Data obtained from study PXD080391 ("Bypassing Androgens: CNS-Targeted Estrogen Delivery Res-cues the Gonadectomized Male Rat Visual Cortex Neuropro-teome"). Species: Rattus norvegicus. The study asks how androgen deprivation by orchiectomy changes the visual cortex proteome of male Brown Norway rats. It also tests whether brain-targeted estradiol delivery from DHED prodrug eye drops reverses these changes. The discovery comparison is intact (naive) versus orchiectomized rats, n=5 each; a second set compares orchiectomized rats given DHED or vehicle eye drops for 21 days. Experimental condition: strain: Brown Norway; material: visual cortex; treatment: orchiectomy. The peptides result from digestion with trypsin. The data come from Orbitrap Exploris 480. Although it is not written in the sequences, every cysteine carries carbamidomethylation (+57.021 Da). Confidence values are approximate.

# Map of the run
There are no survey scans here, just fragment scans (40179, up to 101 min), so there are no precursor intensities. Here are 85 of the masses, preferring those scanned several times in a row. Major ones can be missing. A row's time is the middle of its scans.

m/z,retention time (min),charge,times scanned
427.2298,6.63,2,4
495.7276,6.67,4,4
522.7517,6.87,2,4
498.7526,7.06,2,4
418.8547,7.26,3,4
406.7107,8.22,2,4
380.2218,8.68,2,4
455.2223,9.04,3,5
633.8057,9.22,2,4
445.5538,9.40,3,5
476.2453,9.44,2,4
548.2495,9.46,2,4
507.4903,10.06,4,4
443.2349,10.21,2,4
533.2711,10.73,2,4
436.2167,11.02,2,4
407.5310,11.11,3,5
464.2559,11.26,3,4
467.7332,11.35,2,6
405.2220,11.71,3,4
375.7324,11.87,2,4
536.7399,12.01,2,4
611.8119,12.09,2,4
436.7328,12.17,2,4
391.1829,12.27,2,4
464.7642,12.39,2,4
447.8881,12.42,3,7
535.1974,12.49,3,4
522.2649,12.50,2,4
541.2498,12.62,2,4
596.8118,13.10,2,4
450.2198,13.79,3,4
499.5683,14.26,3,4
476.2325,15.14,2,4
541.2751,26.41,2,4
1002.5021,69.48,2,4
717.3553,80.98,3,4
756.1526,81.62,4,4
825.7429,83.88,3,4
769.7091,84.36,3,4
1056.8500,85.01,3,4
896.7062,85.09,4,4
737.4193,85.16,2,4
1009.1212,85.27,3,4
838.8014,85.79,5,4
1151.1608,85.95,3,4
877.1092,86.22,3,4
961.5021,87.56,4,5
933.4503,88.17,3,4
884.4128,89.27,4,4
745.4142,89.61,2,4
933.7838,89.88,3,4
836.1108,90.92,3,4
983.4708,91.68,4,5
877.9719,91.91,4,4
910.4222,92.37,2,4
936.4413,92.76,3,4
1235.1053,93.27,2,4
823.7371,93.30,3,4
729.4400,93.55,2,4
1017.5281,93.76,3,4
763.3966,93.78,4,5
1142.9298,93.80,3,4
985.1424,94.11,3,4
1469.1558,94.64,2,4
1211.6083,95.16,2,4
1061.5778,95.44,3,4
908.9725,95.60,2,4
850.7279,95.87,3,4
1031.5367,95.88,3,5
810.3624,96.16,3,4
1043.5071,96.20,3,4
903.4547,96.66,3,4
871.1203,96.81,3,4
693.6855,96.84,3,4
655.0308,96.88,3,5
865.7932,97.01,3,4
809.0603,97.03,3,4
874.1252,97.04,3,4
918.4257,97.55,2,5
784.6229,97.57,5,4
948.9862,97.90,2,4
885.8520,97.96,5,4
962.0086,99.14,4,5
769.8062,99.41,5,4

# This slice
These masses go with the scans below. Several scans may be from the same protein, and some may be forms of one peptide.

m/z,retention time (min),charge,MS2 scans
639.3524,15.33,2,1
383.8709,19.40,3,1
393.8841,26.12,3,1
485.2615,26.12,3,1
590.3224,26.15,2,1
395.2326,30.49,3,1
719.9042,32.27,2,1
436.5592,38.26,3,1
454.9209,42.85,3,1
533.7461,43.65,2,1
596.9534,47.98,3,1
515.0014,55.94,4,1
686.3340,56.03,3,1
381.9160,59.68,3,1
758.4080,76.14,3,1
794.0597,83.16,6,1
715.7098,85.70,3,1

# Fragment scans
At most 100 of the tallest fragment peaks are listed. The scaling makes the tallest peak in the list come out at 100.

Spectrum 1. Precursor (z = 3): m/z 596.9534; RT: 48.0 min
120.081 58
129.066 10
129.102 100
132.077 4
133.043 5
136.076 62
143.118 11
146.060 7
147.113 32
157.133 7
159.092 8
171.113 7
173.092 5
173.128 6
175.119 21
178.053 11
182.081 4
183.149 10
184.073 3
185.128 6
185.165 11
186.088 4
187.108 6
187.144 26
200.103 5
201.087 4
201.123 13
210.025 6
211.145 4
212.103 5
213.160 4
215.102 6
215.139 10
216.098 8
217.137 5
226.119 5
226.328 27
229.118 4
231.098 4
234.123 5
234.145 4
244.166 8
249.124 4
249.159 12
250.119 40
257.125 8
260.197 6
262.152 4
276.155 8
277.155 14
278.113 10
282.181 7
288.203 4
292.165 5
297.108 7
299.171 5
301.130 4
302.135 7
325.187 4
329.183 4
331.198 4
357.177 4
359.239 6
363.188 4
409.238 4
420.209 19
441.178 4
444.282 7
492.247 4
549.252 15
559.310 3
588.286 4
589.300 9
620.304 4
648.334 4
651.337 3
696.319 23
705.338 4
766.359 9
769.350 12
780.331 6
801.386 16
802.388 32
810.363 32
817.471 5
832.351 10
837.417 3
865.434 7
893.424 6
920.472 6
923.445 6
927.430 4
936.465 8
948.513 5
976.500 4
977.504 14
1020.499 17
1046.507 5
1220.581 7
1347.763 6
Match: NYYKAEPLNFEGSEK
Estimated confidence: 0.99
From: Beta-hexosaminidase subunit beta (Hexb, Q6AXR4)
Assigned peaks: 147.113 = y(1), 276.155 = y(2), 363.188 = y(3), 420.209 = y(4), 549.252 = y(5), 696.319 = y(6), 810.363 = y(7), 923.445 = y(8), 1020.499 = y(9), 1220.581 = y(11), 278.113 = b(2), 441.178 = b(3), 769.350 = b(6), 129.102 = y(1)-H2O, 173.092 = y(3)-H2O(2+), 250.119 = a(2), 325.187 = internal PLN, 329.183 = internal KAE, 492.247 = internal YKAE, 120.081 = imm. F, 136.076 = imm. Y

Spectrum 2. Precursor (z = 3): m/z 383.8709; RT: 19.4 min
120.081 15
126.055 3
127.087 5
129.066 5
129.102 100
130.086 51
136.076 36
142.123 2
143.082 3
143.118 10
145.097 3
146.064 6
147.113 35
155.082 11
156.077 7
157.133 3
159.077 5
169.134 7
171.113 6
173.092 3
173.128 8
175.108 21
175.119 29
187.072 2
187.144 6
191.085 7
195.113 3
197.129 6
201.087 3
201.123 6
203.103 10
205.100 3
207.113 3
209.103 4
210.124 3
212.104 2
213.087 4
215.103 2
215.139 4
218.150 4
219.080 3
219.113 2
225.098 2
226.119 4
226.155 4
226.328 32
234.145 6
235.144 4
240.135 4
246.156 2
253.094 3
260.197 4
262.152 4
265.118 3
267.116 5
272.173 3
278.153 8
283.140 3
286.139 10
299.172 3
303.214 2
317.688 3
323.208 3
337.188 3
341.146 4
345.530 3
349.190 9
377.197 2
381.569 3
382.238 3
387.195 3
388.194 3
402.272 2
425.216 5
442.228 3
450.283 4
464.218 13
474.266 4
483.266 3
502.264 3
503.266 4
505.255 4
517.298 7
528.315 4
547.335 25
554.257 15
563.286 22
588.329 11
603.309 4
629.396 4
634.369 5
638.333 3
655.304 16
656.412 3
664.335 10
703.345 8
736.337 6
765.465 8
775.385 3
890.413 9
Match: DHRPETPGIK
Estimated confidence: 0.90
From: Pleckstrin and Sec7 domain containing 3 (Psd3, D4A404)
Assigned peaks: 147.113 = y(1), 260.197 = y(2), 345.530 = y(9)(3+), 253.094 = b(2), 205.100 = b(3)(2+), 736.337 = b(6), 890.413 = b(8), 129.102 = y(1)-H2O, 130.086 = y(1)-NH3, 225.098 = a(2)

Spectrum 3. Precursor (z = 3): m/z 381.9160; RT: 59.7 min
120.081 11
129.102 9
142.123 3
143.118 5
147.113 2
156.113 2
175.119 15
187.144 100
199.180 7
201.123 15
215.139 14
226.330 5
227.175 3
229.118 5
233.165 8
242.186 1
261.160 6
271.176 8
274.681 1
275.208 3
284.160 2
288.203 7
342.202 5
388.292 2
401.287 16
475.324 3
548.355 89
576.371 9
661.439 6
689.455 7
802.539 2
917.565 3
Match: ILDIITSLKK
Estimated confidence: 0.90
From: Beta-hexosaminidase subunit beta (Hexb, Q6AXR4)
Assigned peaks: 147.113 = y(1), 275.208 = y(2), 388.292 = y(3), 475.324 = y(4), 576.371 = y(5), 689.455 = y(6), 802.539 = y(7), 917.565 = y(8), 227.175 = b(2), 342.202 = b(3), 129.102 = y(1)-H2O, 199.180 = a(2)

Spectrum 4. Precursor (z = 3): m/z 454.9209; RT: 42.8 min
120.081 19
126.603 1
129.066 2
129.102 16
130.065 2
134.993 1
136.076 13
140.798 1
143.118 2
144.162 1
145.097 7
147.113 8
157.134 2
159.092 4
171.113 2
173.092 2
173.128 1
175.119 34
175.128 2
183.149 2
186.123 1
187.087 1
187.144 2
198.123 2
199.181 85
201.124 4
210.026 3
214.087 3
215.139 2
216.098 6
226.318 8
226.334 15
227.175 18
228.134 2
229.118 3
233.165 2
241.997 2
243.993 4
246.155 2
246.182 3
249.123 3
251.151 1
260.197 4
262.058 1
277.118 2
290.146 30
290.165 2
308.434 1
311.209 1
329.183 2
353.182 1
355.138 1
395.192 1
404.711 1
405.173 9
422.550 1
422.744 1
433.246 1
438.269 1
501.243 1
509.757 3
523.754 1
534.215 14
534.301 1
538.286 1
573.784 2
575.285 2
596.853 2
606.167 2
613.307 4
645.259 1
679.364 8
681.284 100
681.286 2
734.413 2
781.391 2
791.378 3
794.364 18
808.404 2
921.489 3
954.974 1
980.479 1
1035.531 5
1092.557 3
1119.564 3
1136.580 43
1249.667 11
Match: IITNLENAYRR
Estimated confidence: 0.99
From: Beta-hexosaminidase subunit beta (Hexb, Q6AXR4)
Assigned peaks: 175.119 = y(1), 679.364 = y(5), 808.404 = y(6), 404.711 = y(6)(2+), 921.489 = y(7), 1035.531 = y(8), 1136.580 = y(9), 1249.667 = y(10), 227.175 = b(2), 791.378 = y(6)-NH3, 509.757 = y(8)-NH3(2+), 1119.564 = y(9)-NH3, 199.181 = a(2), 329.183 = internal ITN, 136.076 = imm. Y
Probable co-eluting peptide: IIFEDDR, 2+, precursor 454.23. Ions: 290.146 = y(2), 405.173 = y(3), 534.215 = y(4), 681.284 = y(5), 794.364 = y(6)

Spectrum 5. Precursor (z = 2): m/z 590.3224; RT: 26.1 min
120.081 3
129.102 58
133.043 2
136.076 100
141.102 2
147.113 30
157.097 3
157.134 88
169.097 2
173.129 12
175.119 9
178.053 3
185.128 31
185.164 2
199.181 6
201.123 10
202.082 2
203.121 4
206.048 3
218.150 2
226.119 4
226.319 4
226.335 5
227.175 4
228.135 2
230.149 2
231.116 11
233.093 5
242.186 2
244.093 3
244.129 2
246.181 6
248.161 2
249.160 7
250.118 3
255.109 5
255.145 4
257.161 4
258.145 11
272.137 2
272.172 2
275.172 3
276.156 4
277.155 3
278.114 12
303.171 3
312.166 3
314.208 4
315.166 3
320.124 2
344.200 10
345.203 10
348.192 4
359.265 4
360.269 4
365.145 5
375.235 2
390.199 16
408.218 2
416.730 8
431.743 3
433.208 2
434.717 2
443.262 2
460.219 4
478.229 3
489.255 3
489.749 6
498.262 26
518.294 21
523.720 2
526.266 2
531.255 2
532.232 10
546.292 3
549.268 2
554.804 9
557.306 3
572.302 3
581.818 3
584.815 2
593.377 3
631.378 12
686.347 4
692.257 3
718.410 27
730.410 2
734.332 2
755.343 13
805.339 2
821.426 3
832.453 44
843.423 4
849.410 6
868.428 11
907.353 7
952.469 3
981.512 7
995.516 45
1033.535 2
Match: ALYNSIKNEK
Estimated confidence: 0.99
From: Pleckstrin and Sec7 domain containing 3 (Psd3, D4A404)
Assigned peaks: 147.113 = y(1), 276.156 = y(2), 390.199 = y(3), 518.294 = y(4), 631.378 = y(5), 718.410 = y(6), 832.453 = y(7), 416.730 = y(7)(2+), 995.516 = y(8), 498.262 = y(8)(2+), 554.804 = y(9)(2+), 185.128 = b(2), 348.192 = b(3), 549.268 = b(5), 1033.535 = b(9), 129.102 = y(1)-H2O, 258.145 = y(2)-H2O, 408.218 = y(7)-NH3(2+), 489.255 = y(8)-H2O(2+), 489.749 = y(8)-NH3(2+), 546.292 = y(9)-NH3(2+), 531.255 = b(5)-H2O, 157.134 = a(2), 173.129 = internal SI-CO, 201.123 = internal SI, 202.082 = internal NS, 242.186 = internal IK, 244.093 = internal NE, 249.160 = internal LY-CO, 250.118 = internal YN-CO, 277.155 = internal LY, 278.114 = internal YN, 315.166 = internal NSI, 365.145 = internal YNS, 443.262 = internal NSIK, 478.229 = internal LYNS, 136.076 = imm. Y

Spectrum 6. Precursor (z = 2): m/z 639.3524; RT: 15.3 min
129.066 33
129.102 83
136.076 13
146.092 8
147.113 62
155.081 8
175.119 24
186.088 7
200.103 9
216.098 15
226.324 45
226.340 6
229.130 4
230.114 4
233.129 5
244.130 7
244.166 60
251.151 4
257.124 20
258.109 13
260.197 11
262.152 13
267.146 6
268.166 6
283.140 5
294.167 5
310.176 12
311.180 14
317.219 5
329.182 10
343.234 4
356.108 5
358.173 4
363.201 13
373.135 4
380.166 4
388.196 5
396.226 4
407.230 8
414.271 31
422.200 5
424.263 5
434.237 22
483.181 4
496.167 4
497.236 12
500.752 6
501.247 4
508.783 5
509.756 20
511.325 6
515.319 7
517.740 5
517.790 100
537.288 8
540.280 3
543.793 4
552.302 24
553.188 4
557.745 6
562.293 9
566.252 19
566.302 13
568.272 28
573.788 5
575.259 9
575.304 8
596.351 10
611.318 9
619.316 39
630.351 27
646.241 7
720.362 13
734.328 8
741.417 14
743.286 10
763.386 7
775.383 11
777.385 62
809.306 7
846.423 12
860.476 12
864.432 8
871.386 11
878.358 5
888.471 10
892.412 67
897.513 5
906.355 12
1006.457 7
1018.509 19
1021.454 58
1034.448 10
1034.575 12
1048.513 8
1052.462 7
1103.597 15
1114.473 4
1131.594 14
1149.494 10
Relative to scan 2, the neutral mass is about 128.10 Da heavier. The peaks in common include that scan's y(1) and y(2). Moved by the same mass: scan 2's b(6) to 864.432 (b(7) here), b(8) to 1018.509 (b(9) here).
Match: KDHRPETPGIK
Estimated confidence: 0.99
From: Pleckstrin and Sec7 domain containing 3 (Psd3, D4A404)
Assigned peaks: 147.113 = y(1), 260.197 = y(2), 317.219 = y(3), 414.271 = y(4), 515.319 = y(5), 741.417 = y(7), 897.513 = y(8), 1034.575 = y(9), 517.790 = y(9)(2+), 575.304 = y(10)(2+), 244.130 = b(2), 537.288 = b(4), 763.386 = b(6), 864.432 = b(7), 1018.509 = b(9), 509.756 = b(9)(2+), 1131.594 = b(10), 566.302 = b(10)(2+), 129.102 = y(1)-H2O, 508.783 = y(9)-H2O(2+), 846.423 = b(7)-H2O, 500.752 = b(9)-H2O(2+), 501.247 = b(9)-NH3(2+), 1103.597 = a(10), 630.351 = p-H2O(2+), 268.166 = internal PGI

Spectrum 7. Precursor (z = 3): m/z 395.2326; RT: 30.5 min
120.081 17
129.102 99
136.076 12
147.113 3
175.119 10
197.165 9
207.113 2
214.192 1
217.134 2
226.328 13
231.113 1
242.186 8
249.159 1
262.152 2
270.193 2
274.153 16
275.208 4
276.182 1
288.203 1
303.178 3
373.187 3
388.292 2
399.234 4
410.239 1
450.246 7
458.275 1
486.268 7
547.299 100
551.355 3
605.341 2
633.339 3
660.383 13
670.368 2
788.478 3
Match: RLESFYIKK
Estimated confidence: 0.99
From: Beta-hexosaminidase subunit beta (Hexb, Q6AXR4)
Assigned peaks: 147.113 = y(1), 275.208 = y(2), 388.292 = y(3), 551.355 = y(4), 276.182 = y(4)(2+), 270.193 = b(2), 399.234 = b(3), 486.268 = b(4), 633.339 = b(5), 129.102 = y(1)-H2O, 458.275 = a(4), 605.341 = a(5), 120.081 = imm. F, 136.076 = imm. Y

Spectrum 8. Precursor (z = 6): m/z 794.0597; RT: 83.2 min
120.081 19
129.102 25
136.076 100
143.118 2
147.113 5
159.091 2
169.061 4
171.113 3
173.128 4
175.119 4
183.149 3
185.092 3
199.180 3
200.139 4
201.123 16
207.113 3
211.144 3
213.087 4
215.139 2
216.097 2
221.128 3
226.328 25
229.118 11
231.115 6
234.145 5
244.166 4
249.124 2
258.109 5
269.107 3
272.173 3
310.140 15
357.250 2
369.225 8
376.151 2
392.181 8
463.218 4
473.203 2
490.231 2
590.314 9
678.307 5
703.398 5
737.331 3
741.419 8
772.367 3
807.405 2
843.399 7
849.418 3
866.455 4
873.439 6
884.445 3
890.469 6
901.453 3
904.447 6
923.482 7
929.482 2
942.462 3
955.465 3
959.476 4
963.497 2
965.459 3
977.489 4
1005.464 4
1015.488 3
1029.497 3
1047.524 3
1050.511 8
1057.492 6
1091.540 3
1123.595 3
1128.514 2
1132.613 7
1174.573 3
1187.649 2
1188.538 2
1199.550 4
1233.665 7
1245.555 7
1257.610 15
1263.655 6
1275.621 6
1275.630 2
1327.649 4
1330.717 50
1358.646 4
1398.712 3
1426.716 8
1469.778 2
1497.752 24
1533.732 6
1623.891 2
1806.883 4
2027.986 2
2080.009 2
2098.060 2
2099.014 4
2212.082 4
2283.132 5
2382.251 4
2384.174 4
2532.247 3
Match: VAKPGSLHLNDMYAPPDYASTFTALADNHISHNSSLGYLGAVESK
Estimated confidence: 0.90
Assigned peaks: 147.113 = y(1), 234.145 = y(2), 590.314 = y(6), 703.398 = y(7), 866.455 = y(8), 923.482 = y(9), 1123.595 = y(11), 2027.986 = y(19), 2099.014 = y(20), 2212.082 = y(21), 2283.132 = y(22), 2384.174 = y(23), 171.113 = b(2), 1132.613 = b(11), 1263.655 = b(12), 1426.716 = b(13), 1497.752 = b(14), 1806.883 = b(17), 129.102 = y(1)-H2O, 1257.610 = y(24)-NH3(2+), 143.118 = a(2), 1398.712 = a(13), 310.140 = internal PPD, 376.151 = internal PDY, 473.203 = internal PPDY, 120.081 = imm. F, 136.076 = imm. Y

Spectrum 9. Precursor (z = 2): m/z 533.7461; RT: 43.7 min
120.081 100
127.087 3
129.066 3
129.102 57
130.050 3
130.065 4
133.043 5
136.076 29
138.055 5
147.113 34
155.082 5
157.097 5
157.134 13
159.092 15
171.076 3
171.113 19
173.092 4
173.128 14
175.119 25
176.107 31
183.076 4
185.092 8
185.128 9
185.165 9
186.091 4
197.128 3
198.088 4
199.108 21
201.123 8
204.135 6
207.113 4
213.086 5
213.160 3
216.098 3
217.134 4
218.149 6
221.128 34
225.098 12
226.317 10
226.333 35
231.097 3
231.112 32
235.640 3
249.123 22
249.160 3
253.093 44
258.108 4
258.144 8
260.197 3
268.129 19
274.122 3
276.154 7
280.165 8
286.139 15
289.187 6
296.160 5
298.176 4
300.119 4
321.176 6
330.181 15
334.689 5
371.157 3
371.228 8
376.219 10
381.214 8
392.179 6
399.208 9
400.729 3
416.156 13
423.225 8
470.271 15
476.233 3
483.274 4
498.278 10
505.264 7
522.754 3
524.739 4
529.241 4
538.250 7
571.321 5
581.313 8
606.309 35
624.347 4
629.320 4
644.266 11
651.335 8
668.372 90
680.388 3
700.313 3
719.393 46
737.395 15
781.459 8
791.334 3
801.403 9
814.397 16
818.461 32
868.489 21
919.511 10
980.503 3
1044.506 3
Match: DHYLDFEK
Estimated confidence: 0.99
From: Pleckstrin and Sec7 domain containing 3 (Psd3, D4A404)
Assigned peaks: 147.113 = y(1), 276.154 = y(2), 423.225 = y(3), 538.250 = y(4), 651.335 = y(5), 814.397 = y(6), 476.233 = y(7)(2+), 253.093 = b(2), 416.156 = b(3), 529.241 = b(4), 644.266 = b(5), 791.334 = b(6), 129.102 = y(1)-H2O, 258.144 = y(2)-H2O, 225.098 = a(2), 524.739 = p-H2O(2+), 392.179 = internal YLD, 120.081 = imm. F, 136.076 = imm. Y
Probable co-eluting peptide: FTVLTESAAK, 2+, precursor 533.79. Ions: 218.149 = y(2), 249.123 = b(2), 289.187 = y(3), 376.219 = y(4), 505.264 = y(5), 606.309 = y(6), 719.393 = y(7), 818.461 = y(8), 919.511 = y(9)

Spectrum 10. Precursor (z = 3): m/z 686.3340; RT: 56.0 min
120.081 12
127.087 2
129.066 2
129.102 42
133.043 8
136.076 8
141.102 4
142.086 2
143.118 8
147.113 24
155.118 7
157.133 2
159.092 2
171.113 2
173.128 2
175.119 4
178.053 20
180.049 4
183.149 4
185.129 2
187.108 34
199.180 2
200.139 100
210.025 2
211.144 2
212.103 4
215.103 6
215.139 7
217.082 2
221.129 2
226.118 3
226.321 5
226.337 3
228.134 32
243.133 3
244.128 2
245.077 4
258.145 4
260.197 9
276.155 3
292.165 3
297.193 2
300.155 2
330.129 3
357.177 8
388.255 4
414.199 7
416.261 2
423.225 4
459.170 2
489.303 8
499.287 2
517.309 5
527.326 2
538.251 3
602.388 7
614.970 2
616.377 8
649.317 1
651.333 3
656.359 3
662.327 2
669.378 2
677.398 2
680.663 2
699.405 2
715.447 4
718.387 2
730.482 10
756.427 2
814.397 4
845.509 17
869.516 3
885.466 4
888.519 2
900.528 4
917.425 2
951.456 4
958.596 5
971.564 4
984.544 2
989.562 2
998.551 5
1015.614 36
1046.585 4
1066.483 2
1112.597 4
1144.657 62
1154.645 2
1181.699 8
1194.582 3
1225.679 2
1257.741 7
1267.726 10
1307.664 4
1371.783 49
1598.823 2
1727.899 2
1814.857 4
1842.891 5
Against scan 9, this peptide measures about 990.50 Da heavier. The peaks in common include scan 9's y(1), y(2), y(3), y(4), y(5) and y(6).
Match: DVDEYKLKDHYLDFEK
Estimated confidence: 0.99
From: Pleckstrin and Sec7 domain containing 3 (Psd3, D4A404)
Assigned peaks: 147.113 = y(1), 276.155 = y(2), 423.225 = y(3), 538.251 = y(4), 651.333 = y(5), 814.397 = y(6), 951.456 = y(7), 1066.483 = y(8), 1194.582 = y(9), 1307.664 = y(10), 718.387 = y(11)(2+), 1598.823 = y(12), 1842.891 = y(14), 614.970 = y(14)(3+), 215.103 = b(2), 330.129 = b(3), 459.170 = b(4), 129.102 = y(1)-H2O, 258.145 = y(2)-H2O, 187.108 = a(2), 680.663 = p-NH3(3+), 120.081 = imm. F, 136.076 = imm. Y
Probable co-eluting peptide: NIEGIDKLTQLK, 2+, precursor 686.40. Ions: 228.134 = b(2), 260.197 = y(2), 357.177 = b(3), 388.255 = y(3), 414.199 = b(4), 489.303 = y(4), 602.388 = y(5), 730.482 = y(6), 845.509 = y(7), 958.596 = y(8), 1015.614 = y(9), 1112.597 = b(10), 1144.657 = y(10), 1225.679 = b(11), 1257.741 = y(11)

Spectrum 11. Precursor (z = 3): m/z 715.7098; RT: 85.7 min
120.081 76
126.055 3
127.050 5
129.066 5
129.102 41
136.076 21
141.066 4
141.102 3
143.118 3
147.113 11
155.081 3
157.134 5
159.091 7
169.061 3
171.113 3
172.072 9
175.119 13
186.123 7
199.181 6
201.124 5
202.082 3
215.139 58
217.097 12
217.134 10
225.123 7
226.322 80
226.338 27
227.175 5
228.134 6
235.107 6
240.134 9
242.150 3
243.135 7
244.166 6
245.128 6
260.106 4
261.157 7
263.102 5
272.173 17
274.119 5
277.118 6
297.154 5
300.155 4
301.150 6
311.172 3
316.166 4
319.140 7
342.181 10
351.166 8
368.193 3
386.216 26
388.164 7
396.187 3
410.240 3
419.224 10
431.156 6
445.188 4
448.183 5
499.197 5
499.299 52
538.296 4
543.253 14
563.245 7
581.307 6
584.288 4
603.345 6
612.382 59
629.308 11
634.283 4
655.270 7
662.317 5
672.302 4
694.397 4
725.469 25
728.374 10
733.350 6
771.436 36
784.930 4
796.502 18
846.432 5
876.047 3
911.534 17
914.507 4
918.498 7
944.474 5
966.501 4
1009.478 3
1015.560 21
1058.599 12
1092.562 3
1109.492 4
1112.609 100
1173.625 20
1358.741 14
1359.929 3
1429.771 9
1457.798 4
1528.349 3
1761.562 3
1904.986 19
Match: INCVAAVFSAPPFPAAIGSQK
Estimated confidence: 0.99
From: Pleckstrin and Sec7 domain containing 3 (Psd3, D4A404)
Assigned peaks: 147.113 = y(1), 419.224 = y(4), 603.345 = y(6), 771.436 = y(8), 918.498 = y(9), 1015.560 = y(10), 1112.609 = y(11), 228.134 = b(2), 388.164 = b(3), 629.308 = b(6), 728.374 = b(7), 129.102 = y(1)-H2O, 240.134 = internal PAA, 242.150 = internal VAA, 316.166 = internal FPA, 342.181 = internal PPF, 410.240 = internal PAAIG, 445.188 = internal NCVA, 581.307 = internal PPFPAA, 120.081 = imm. F

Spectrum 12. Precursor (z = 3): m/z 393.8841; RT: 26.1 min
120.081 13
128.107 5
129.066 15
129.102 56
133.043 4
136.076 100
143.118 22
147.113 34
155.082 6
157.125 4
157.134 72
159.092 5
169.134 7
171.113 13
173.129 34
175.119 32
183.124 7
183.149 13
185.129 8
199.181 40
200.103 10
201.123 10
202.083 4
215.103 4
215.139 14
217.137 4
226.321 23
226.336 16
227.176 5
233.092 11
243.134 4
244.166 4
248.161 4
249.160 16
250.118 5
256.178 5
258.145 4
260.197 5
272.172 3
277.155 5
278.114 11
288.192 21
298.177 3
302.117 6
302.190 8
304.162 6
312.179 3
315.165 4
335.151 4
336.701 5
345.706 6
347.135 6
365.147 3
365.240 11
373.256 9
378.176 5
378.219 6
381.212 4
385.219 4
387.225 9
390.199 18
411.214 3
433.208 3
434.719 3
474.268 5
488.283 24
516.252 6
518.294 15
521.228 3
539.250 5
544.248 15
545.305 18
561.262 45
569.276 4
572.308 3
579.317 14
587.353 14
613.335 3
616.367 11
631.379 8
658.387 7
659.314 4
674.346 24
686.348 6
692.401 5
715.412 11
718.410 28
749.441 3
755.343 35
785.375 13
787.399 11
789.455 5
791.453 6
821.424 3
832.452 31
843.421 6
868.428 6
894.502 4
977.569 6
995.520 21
The same neutral mass as scan 5, at another charge and at about the same time. Recurring here: scan 5's b(2), y(1), y(3), y(4), y(5), y(6), y(7) and y(8).
Match: ALYNSIKNEK
Estimated confidence: 0.99
From: Pleckstrin and Sec7 domain containing 3 (Psd3, D4A404)
Assigned peaks: 147.113 = y(1), 390.199 = y(3), 518.294 = y(4), 631.379 = y(5), 718.410 = y(6), 832.452 = y(7), 995.520 = y(8), 185.129 = b(2), 129.102 = y(1)-H2O, 258.145 = y(2)-H2O, 157.134 = a(2), 315.165 = internal NSI, 347.135 = internal YNS-H2O, 365.147 = internal YNS, 136.076 = imm. Y
Probable co-eluting peptide: RVHPISTMIK, 3+, precursor 394.57. Ions: 256.178 = b(2), 260.197 = y(2), 579.317 = y(5), 692.401 = y(6), 789.455 = y(7), 791.453 = b(7)

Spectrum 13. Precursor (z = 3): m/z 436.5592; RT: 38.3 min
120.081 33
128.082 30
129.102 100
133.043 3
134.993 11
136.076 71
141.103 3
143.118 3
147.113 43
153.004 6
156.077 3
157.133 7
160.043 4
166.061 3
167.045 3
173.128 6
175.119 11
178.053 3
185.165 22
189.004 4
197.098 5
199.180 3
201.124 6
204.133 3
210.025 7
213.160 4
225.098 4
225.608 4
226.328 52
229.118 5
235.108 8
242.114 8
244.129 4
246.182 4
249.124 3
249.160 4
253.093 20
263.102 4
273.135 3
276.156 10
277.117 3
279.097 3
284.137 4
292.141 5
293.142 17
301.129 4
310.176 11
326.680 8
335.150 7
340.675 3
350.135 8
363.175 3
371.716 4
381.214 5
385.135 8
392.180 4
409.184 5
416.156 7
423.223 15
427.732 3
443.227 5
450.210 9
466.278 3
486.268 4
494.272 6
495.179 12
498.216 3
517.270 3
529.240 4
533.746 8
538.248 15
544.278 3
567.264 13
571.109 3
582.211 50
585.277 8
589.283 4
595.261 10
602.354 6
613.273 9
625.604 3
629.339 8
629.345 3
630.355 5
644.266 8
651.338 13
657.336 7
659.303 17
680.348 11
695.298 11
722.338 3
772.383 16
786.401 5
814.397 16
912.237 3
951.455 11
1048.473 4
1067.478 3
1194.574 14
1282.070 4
Relative to scan 9, the neutral mass is about 241.18 Da heavier. The peaks in common include scan 9's y(1), y(2), y(3), y(4), y(5) and y(6). Shifted by that mass: that scan's b(2) to 494.272 (b(4) here), b(3) to 657.336 (b(5) here).
Match: LKDHYLDFEK
Estimated confidence: 0.99
From: Pleckstrin and Sec7 domain containing 3 (Psd3, D4A404)
Assigned peaks: 147.113 = y(1), 276.156 = y(2), 423.223 = y(3), 538.248 = y(4), 651.338 = y(5), 814.397 = y(6), 951.455 = y(7), 533.746 = y(8)(2+), 1194.574 = y(9), 494.272 = b(4), 657.336 = b(5), 443.227 = b(7)(2+), 129.102 = y(1)-H2O, 1048.473 = y(8)-H2O, 589.283 = y(9)-NH3(2+), 466.278 = a(4), 629.339 = a(5), 392.180 = internal YLD, 416.156 = internal DHY, 529.240 = internal DHYL, 120.081 = imm. F, 136.076 = imm. Y

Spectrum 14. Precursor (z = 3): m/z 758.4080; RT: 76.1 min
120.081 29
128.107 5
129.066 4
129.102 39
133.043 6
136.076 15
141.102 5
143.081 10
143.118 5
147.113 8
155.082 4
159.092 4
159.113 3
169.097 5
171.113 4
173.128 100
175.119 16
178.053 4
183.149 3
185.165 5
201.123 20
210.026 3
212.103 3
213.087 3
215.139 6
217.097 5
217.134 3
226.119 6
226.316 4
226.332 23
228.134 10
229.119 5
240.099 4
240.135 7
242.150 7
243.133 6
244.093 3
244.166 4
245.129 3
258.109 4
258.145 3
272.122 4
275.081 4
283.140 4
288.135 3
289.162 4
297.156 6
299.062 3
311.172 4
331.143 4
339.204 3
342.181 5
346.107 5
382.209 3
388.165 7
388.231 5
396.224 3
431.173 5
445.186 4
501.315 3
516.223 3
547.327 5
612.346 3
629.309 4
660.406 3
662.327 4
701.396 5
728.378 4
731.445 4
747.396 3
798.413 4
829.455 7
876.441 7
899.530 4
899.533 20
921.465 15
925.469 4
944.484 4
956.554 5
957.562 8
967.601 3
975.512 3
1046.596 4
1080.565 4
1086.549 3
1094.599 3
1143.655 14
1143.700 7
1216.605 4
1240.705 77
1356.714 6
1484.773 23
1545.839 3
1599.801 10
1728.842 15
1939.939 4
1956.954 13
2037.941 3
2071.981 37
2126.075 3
Relative to scan 11, this peptide measures about 128.09 Da heavier. The peaks in common include that scan's b(2), b(3), b(6), b(7) and y(1). Moved by the same mass: scan 11's y(4) to 547.327 (y(5) here), y(6) to 731.445 (y(7) here), y(8) to 899.530 (y(9) here), y(9) to 1046.596 (y(10) here), y(10) to 1143.655 (y(11) here).
Match: INCVAAVFSAPPFPAAIGSQKK
Estimated confidence: 0.99
From: Pleckstrin and Sec7 domain containing 3 (Psd3, D4A404)
Assigned peaks: 147.113 = y(1), 547.327 = y(5), 660.406 = y(6), 731.445 = y(7), 899.530 = y(9), 1046.596 = y(10), 1143.655 = y(11), 1240.705 = y(12), 1545.839 = y(15), 1080.565 = y(21)(2+), 228.134 = b(2), 388.165 = b(3), 629.309 = b(6), 728.378 = b(7), 129.102 = y(1)-H2O, 612.346 = y(12)-NH3(2+), 240.135 = internal PAA, 242.150 = internal VAA, 258.145 = internal IGS, 331.143 = internal CVA, 342.181 = internal PPF, 445.186 = internal NCVA, 120.081 = imm. F, 133.043 = imm. C(cam)
Probable co-eluting peptide: SIDDLEDQLYHQLEQNRR, 3+, precursor 758.04. Ions: 175.119 = y(1), 201.123 = b(2), 1356.714 = y(10), 1484.773 = y(11), 1599.801 = y(12), 1728.842 = y(13), 1956.954 = y(15), 2071.981 = y(16)

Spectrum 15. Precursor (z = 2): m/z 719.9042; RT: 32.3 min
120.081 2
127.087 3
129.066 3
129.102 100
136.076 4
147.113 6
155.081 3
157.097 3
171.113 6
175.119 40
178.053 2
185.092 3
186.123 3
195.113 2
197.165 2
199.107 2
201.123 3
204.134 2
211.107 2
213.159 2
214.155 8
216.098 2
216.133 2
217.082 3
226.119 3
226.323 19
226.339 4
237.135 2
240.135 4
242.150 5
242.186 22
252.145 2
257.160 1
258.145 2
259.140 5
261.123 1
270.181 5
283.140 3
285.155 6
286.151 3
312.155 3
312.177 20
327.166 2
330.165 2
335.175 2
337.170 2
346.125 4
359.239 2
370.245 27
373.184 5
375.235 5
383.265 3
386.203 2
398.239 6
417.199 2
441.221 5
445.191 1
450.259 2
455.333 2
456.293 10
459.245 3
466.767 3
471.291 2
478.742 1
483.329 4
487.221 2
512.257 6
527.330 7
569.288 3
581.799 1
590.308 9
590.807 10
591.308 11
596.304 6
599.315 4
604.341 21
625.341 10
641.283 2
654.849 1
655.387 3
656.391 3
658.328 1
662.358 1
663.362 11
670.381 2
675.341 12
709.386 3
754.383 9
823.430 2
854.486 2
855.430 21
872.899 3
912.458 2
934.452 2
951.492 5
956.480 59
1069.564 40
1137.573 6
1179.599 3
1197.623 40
Match: LKQITTELAEHR
Estimated confidence: 0.99
From: Pleckstrin and Sec7 domain containing 3 (Psd3, D4A404)
Assigned peaks: 175.119 = y(1), 312.177 = y(2), 441.221 = y(3), 512.257 = y(4), 625.341 = y(5), 754.383 = y(6), 855.430 = y(7), 956.480 = y(8), 478.742 = y(8)(2+), 1069.564 = y(9), 1197.623 = y(10), 599.315 = y(10)(2+), 663.362 = y(11)(2+), 242.186 = b(2), 370.245 = b(3), 483.329 = b(4), 590.308 = y(10)-H2O(2+), 590.807 = y(10)-NH3(2+), 654.849 = y(11)-NH3(2+), 455.333 = a(4), 214.155 = internal QI-CO, 242.150 = internal QI, 257.160 = internal KQ, 471.291 = internal KQIT, 591.308 = y(10)-NH3(2+) isotope
Probable co-eluting peptide: GGGPSPTSGAPSPSHHSSSGGSSGPTQAPALR, 4+, precursor 718.34. Ions: 359.239 = y(3), 456.293 = y(4), 527.330 = y(5), 655.387 = y(6)

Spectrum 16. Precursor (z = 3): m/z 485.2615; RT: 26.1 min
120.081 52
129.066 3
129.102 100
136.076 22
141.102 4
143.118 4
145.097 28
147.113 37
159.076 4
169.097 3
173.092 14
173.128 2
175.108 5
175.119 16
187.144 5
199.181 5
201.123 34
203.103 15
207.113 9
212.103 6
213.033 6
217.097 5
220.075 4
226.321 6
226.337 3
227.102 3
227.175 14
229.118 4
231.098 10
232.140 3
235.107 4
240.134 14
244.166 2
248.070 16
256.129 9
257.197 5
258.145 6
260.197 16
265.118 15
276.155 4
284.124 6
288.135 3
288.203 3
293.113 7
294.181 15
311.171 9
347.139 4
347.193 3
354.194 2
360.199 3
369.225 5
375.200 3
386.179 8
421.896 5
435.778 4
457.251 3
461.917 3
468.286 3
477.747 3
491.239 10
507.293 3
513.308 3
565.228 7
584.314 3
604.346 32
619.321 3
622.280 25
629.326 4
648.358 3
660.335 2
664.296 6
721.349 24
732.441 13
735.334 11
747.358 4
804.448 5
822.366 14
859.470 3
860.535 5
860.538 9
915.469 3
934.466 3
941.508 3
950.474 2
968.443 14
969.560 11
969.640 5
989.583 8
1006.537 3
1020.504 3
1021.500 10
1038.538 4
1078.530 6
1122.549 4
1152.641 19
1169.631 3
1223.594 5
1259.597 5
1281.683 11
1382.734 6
Match: ATEYEKKPNVFK
Estimated confidence: 0.99
From: Pleckstrin and Sec7 domain containing 3 (Psd3, D4A404)
Assigned peaks: 147.113 = y(1), 294.181 = y(2), 507.293 = y(4), 604.346 = y(5), 732.441 = y(6), 860.535 = y(7), 989.583 = y(8), 1152.641 = y(9), 1281.683 = y(10), 1382.734 = y(11), 173.092 = b(2), 129.102 = y(1)-H2O, 284.124 = b(3)-H2O, 145.097 = a(2), 311.171 = internal PNV, 120.081 = imm. F, 136.076 = imm. Y
Probable co-eluting peptide: SCVMMQGR, 2+, precursor 484.71. Ions: 175.119 = y(1), 232.140 = y(2), 248.070 = b(2), 347.139 = b(3), 360.199 = y(3), 491.239 = y(4), 622.280 = y(5), 721.349 = y(6)

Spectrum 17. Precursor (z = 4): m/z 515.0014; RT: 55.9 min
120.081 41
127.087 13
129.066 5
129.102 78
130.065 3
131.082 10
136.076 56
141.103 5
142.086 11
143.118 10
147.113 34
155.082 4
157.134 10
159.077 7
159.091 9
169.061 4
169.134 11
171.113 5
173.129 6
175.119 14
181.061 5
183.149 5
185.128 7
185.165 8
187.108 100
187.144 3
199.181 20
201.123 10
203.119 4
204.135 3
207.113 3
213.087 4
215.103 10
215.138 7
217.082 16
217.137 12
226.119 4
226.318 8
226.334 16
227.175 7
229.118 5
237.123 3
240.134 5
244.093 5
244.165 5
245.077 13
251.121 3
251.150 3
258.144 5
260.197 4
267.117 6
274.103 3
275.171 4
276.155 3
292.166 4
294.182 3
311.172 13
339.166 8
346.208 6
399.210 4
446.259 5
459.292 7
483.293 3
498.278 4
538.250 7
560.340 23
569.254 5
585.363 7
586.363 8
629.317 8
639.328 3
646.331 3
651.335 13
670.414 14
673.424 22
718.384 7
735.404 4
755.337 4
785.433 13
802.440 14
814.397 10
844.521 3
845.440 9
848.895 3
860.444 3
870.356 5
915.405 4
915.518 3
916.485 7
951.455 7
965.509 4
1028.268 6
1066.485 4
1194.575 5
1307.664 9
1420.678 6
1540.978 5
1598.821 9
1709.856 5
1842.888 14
The same neutral mass as scan 10, at another charge and at about the same time. The peaks in common include scan 10's y(6), y(7), y(8), y(9), y(10), y(11)(2+), y(12) and y(14).
Match: DVDEYKLKDHYLDFEK
Estimated confidence: 0.99
From: Pleckstrin and Sec7 domain containing 3 (Psd3, D4A404)
Assigned peaks: 147.113 = y(1), 276.155 = y(2), 538.250 = y(4), 651.335 = y(5), 814.397 = y(6), 951.455 = y(7), 1066.485 = y(8), 1194.575 = y(9), 1307.664 = y(10), 718.384 = y(11)(2+), 1598.821 = y(12), 1842.888 = y(14), 215.103 = b(2), 129.102 = y(1)-H2O, 258.144 = y(2)-H2O, 1709.856 = y(13)-H2O, 187.108 = a(2), 120.081 = imm. F, 136.076 = imm. Y
Probable co-eluting peptide: EGGLLTLAGAK, 2+, precursor 515.30. Ions: 244.093 = b(3), 275.171 = y(3), 346.208 = y(4), 459.292 = y(5), 560.340 = y(6), 673.424 = y(7)

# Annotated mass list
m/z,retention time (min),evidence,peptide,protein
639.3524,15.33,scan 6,KDHRPETPGIK,Psd3
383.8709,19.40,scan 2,DHRPETPGIK,Psd3
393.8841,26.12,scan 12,ALYNSIKNEK,Psd3
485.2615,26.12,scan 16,ATEYEKKPNVFK,Psd3
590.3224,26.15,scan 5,ALYNSIKNEK,Psd3
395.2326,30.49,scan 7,RLESFYIKK,Hexb
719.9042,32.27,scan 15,LKQITTELAEHR,Psd3
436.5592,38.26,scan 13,LKDHYLDFEK,Psd3
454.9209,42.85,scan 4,IITNLENAYRR,Hexb
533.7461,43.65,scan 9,DHYLDFEK,Psd3
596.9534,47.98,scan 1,NYYKAEPLNFEGSEK,Hexb
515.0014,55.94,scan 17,DVDEYKLKDHYLDFEK,Psd3
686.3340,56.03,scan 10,DVDEYKLKDHYLDFEK,Psd3
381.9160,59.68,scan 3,ILDIITSLKK,Hexb
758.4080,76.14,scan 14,INCVAAVFSAPPFPAAIGSQKK,Psd3
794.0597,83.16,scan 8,VAKPGSLHLNDMYAPPDYASTFTALADNHISHNSSLGYLGAVESK,-
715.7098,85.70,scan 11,INCVAAVFSAPPFPAAIGSQK,Psd3

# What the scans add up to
- Scans 1, 3, 4 and 7: 4 peptides of Beta-hexosaminidase subunit beta (Hexb, Q6AXR4). These scans cover residues 360-378, 440-454 and 496-506 of its 537 residues.
- Scans 2, 5, 6, 9, 10, 11, 12, 13, 14, 15, 16 and 17: 10 peptides of Pleckstrin and Sec7 domain containing 3 (Psd3, D4A404). These scans cover residues 54-63, 184-195, 221-242, 268-279, 291-306 and 362-372 of its 376 residues.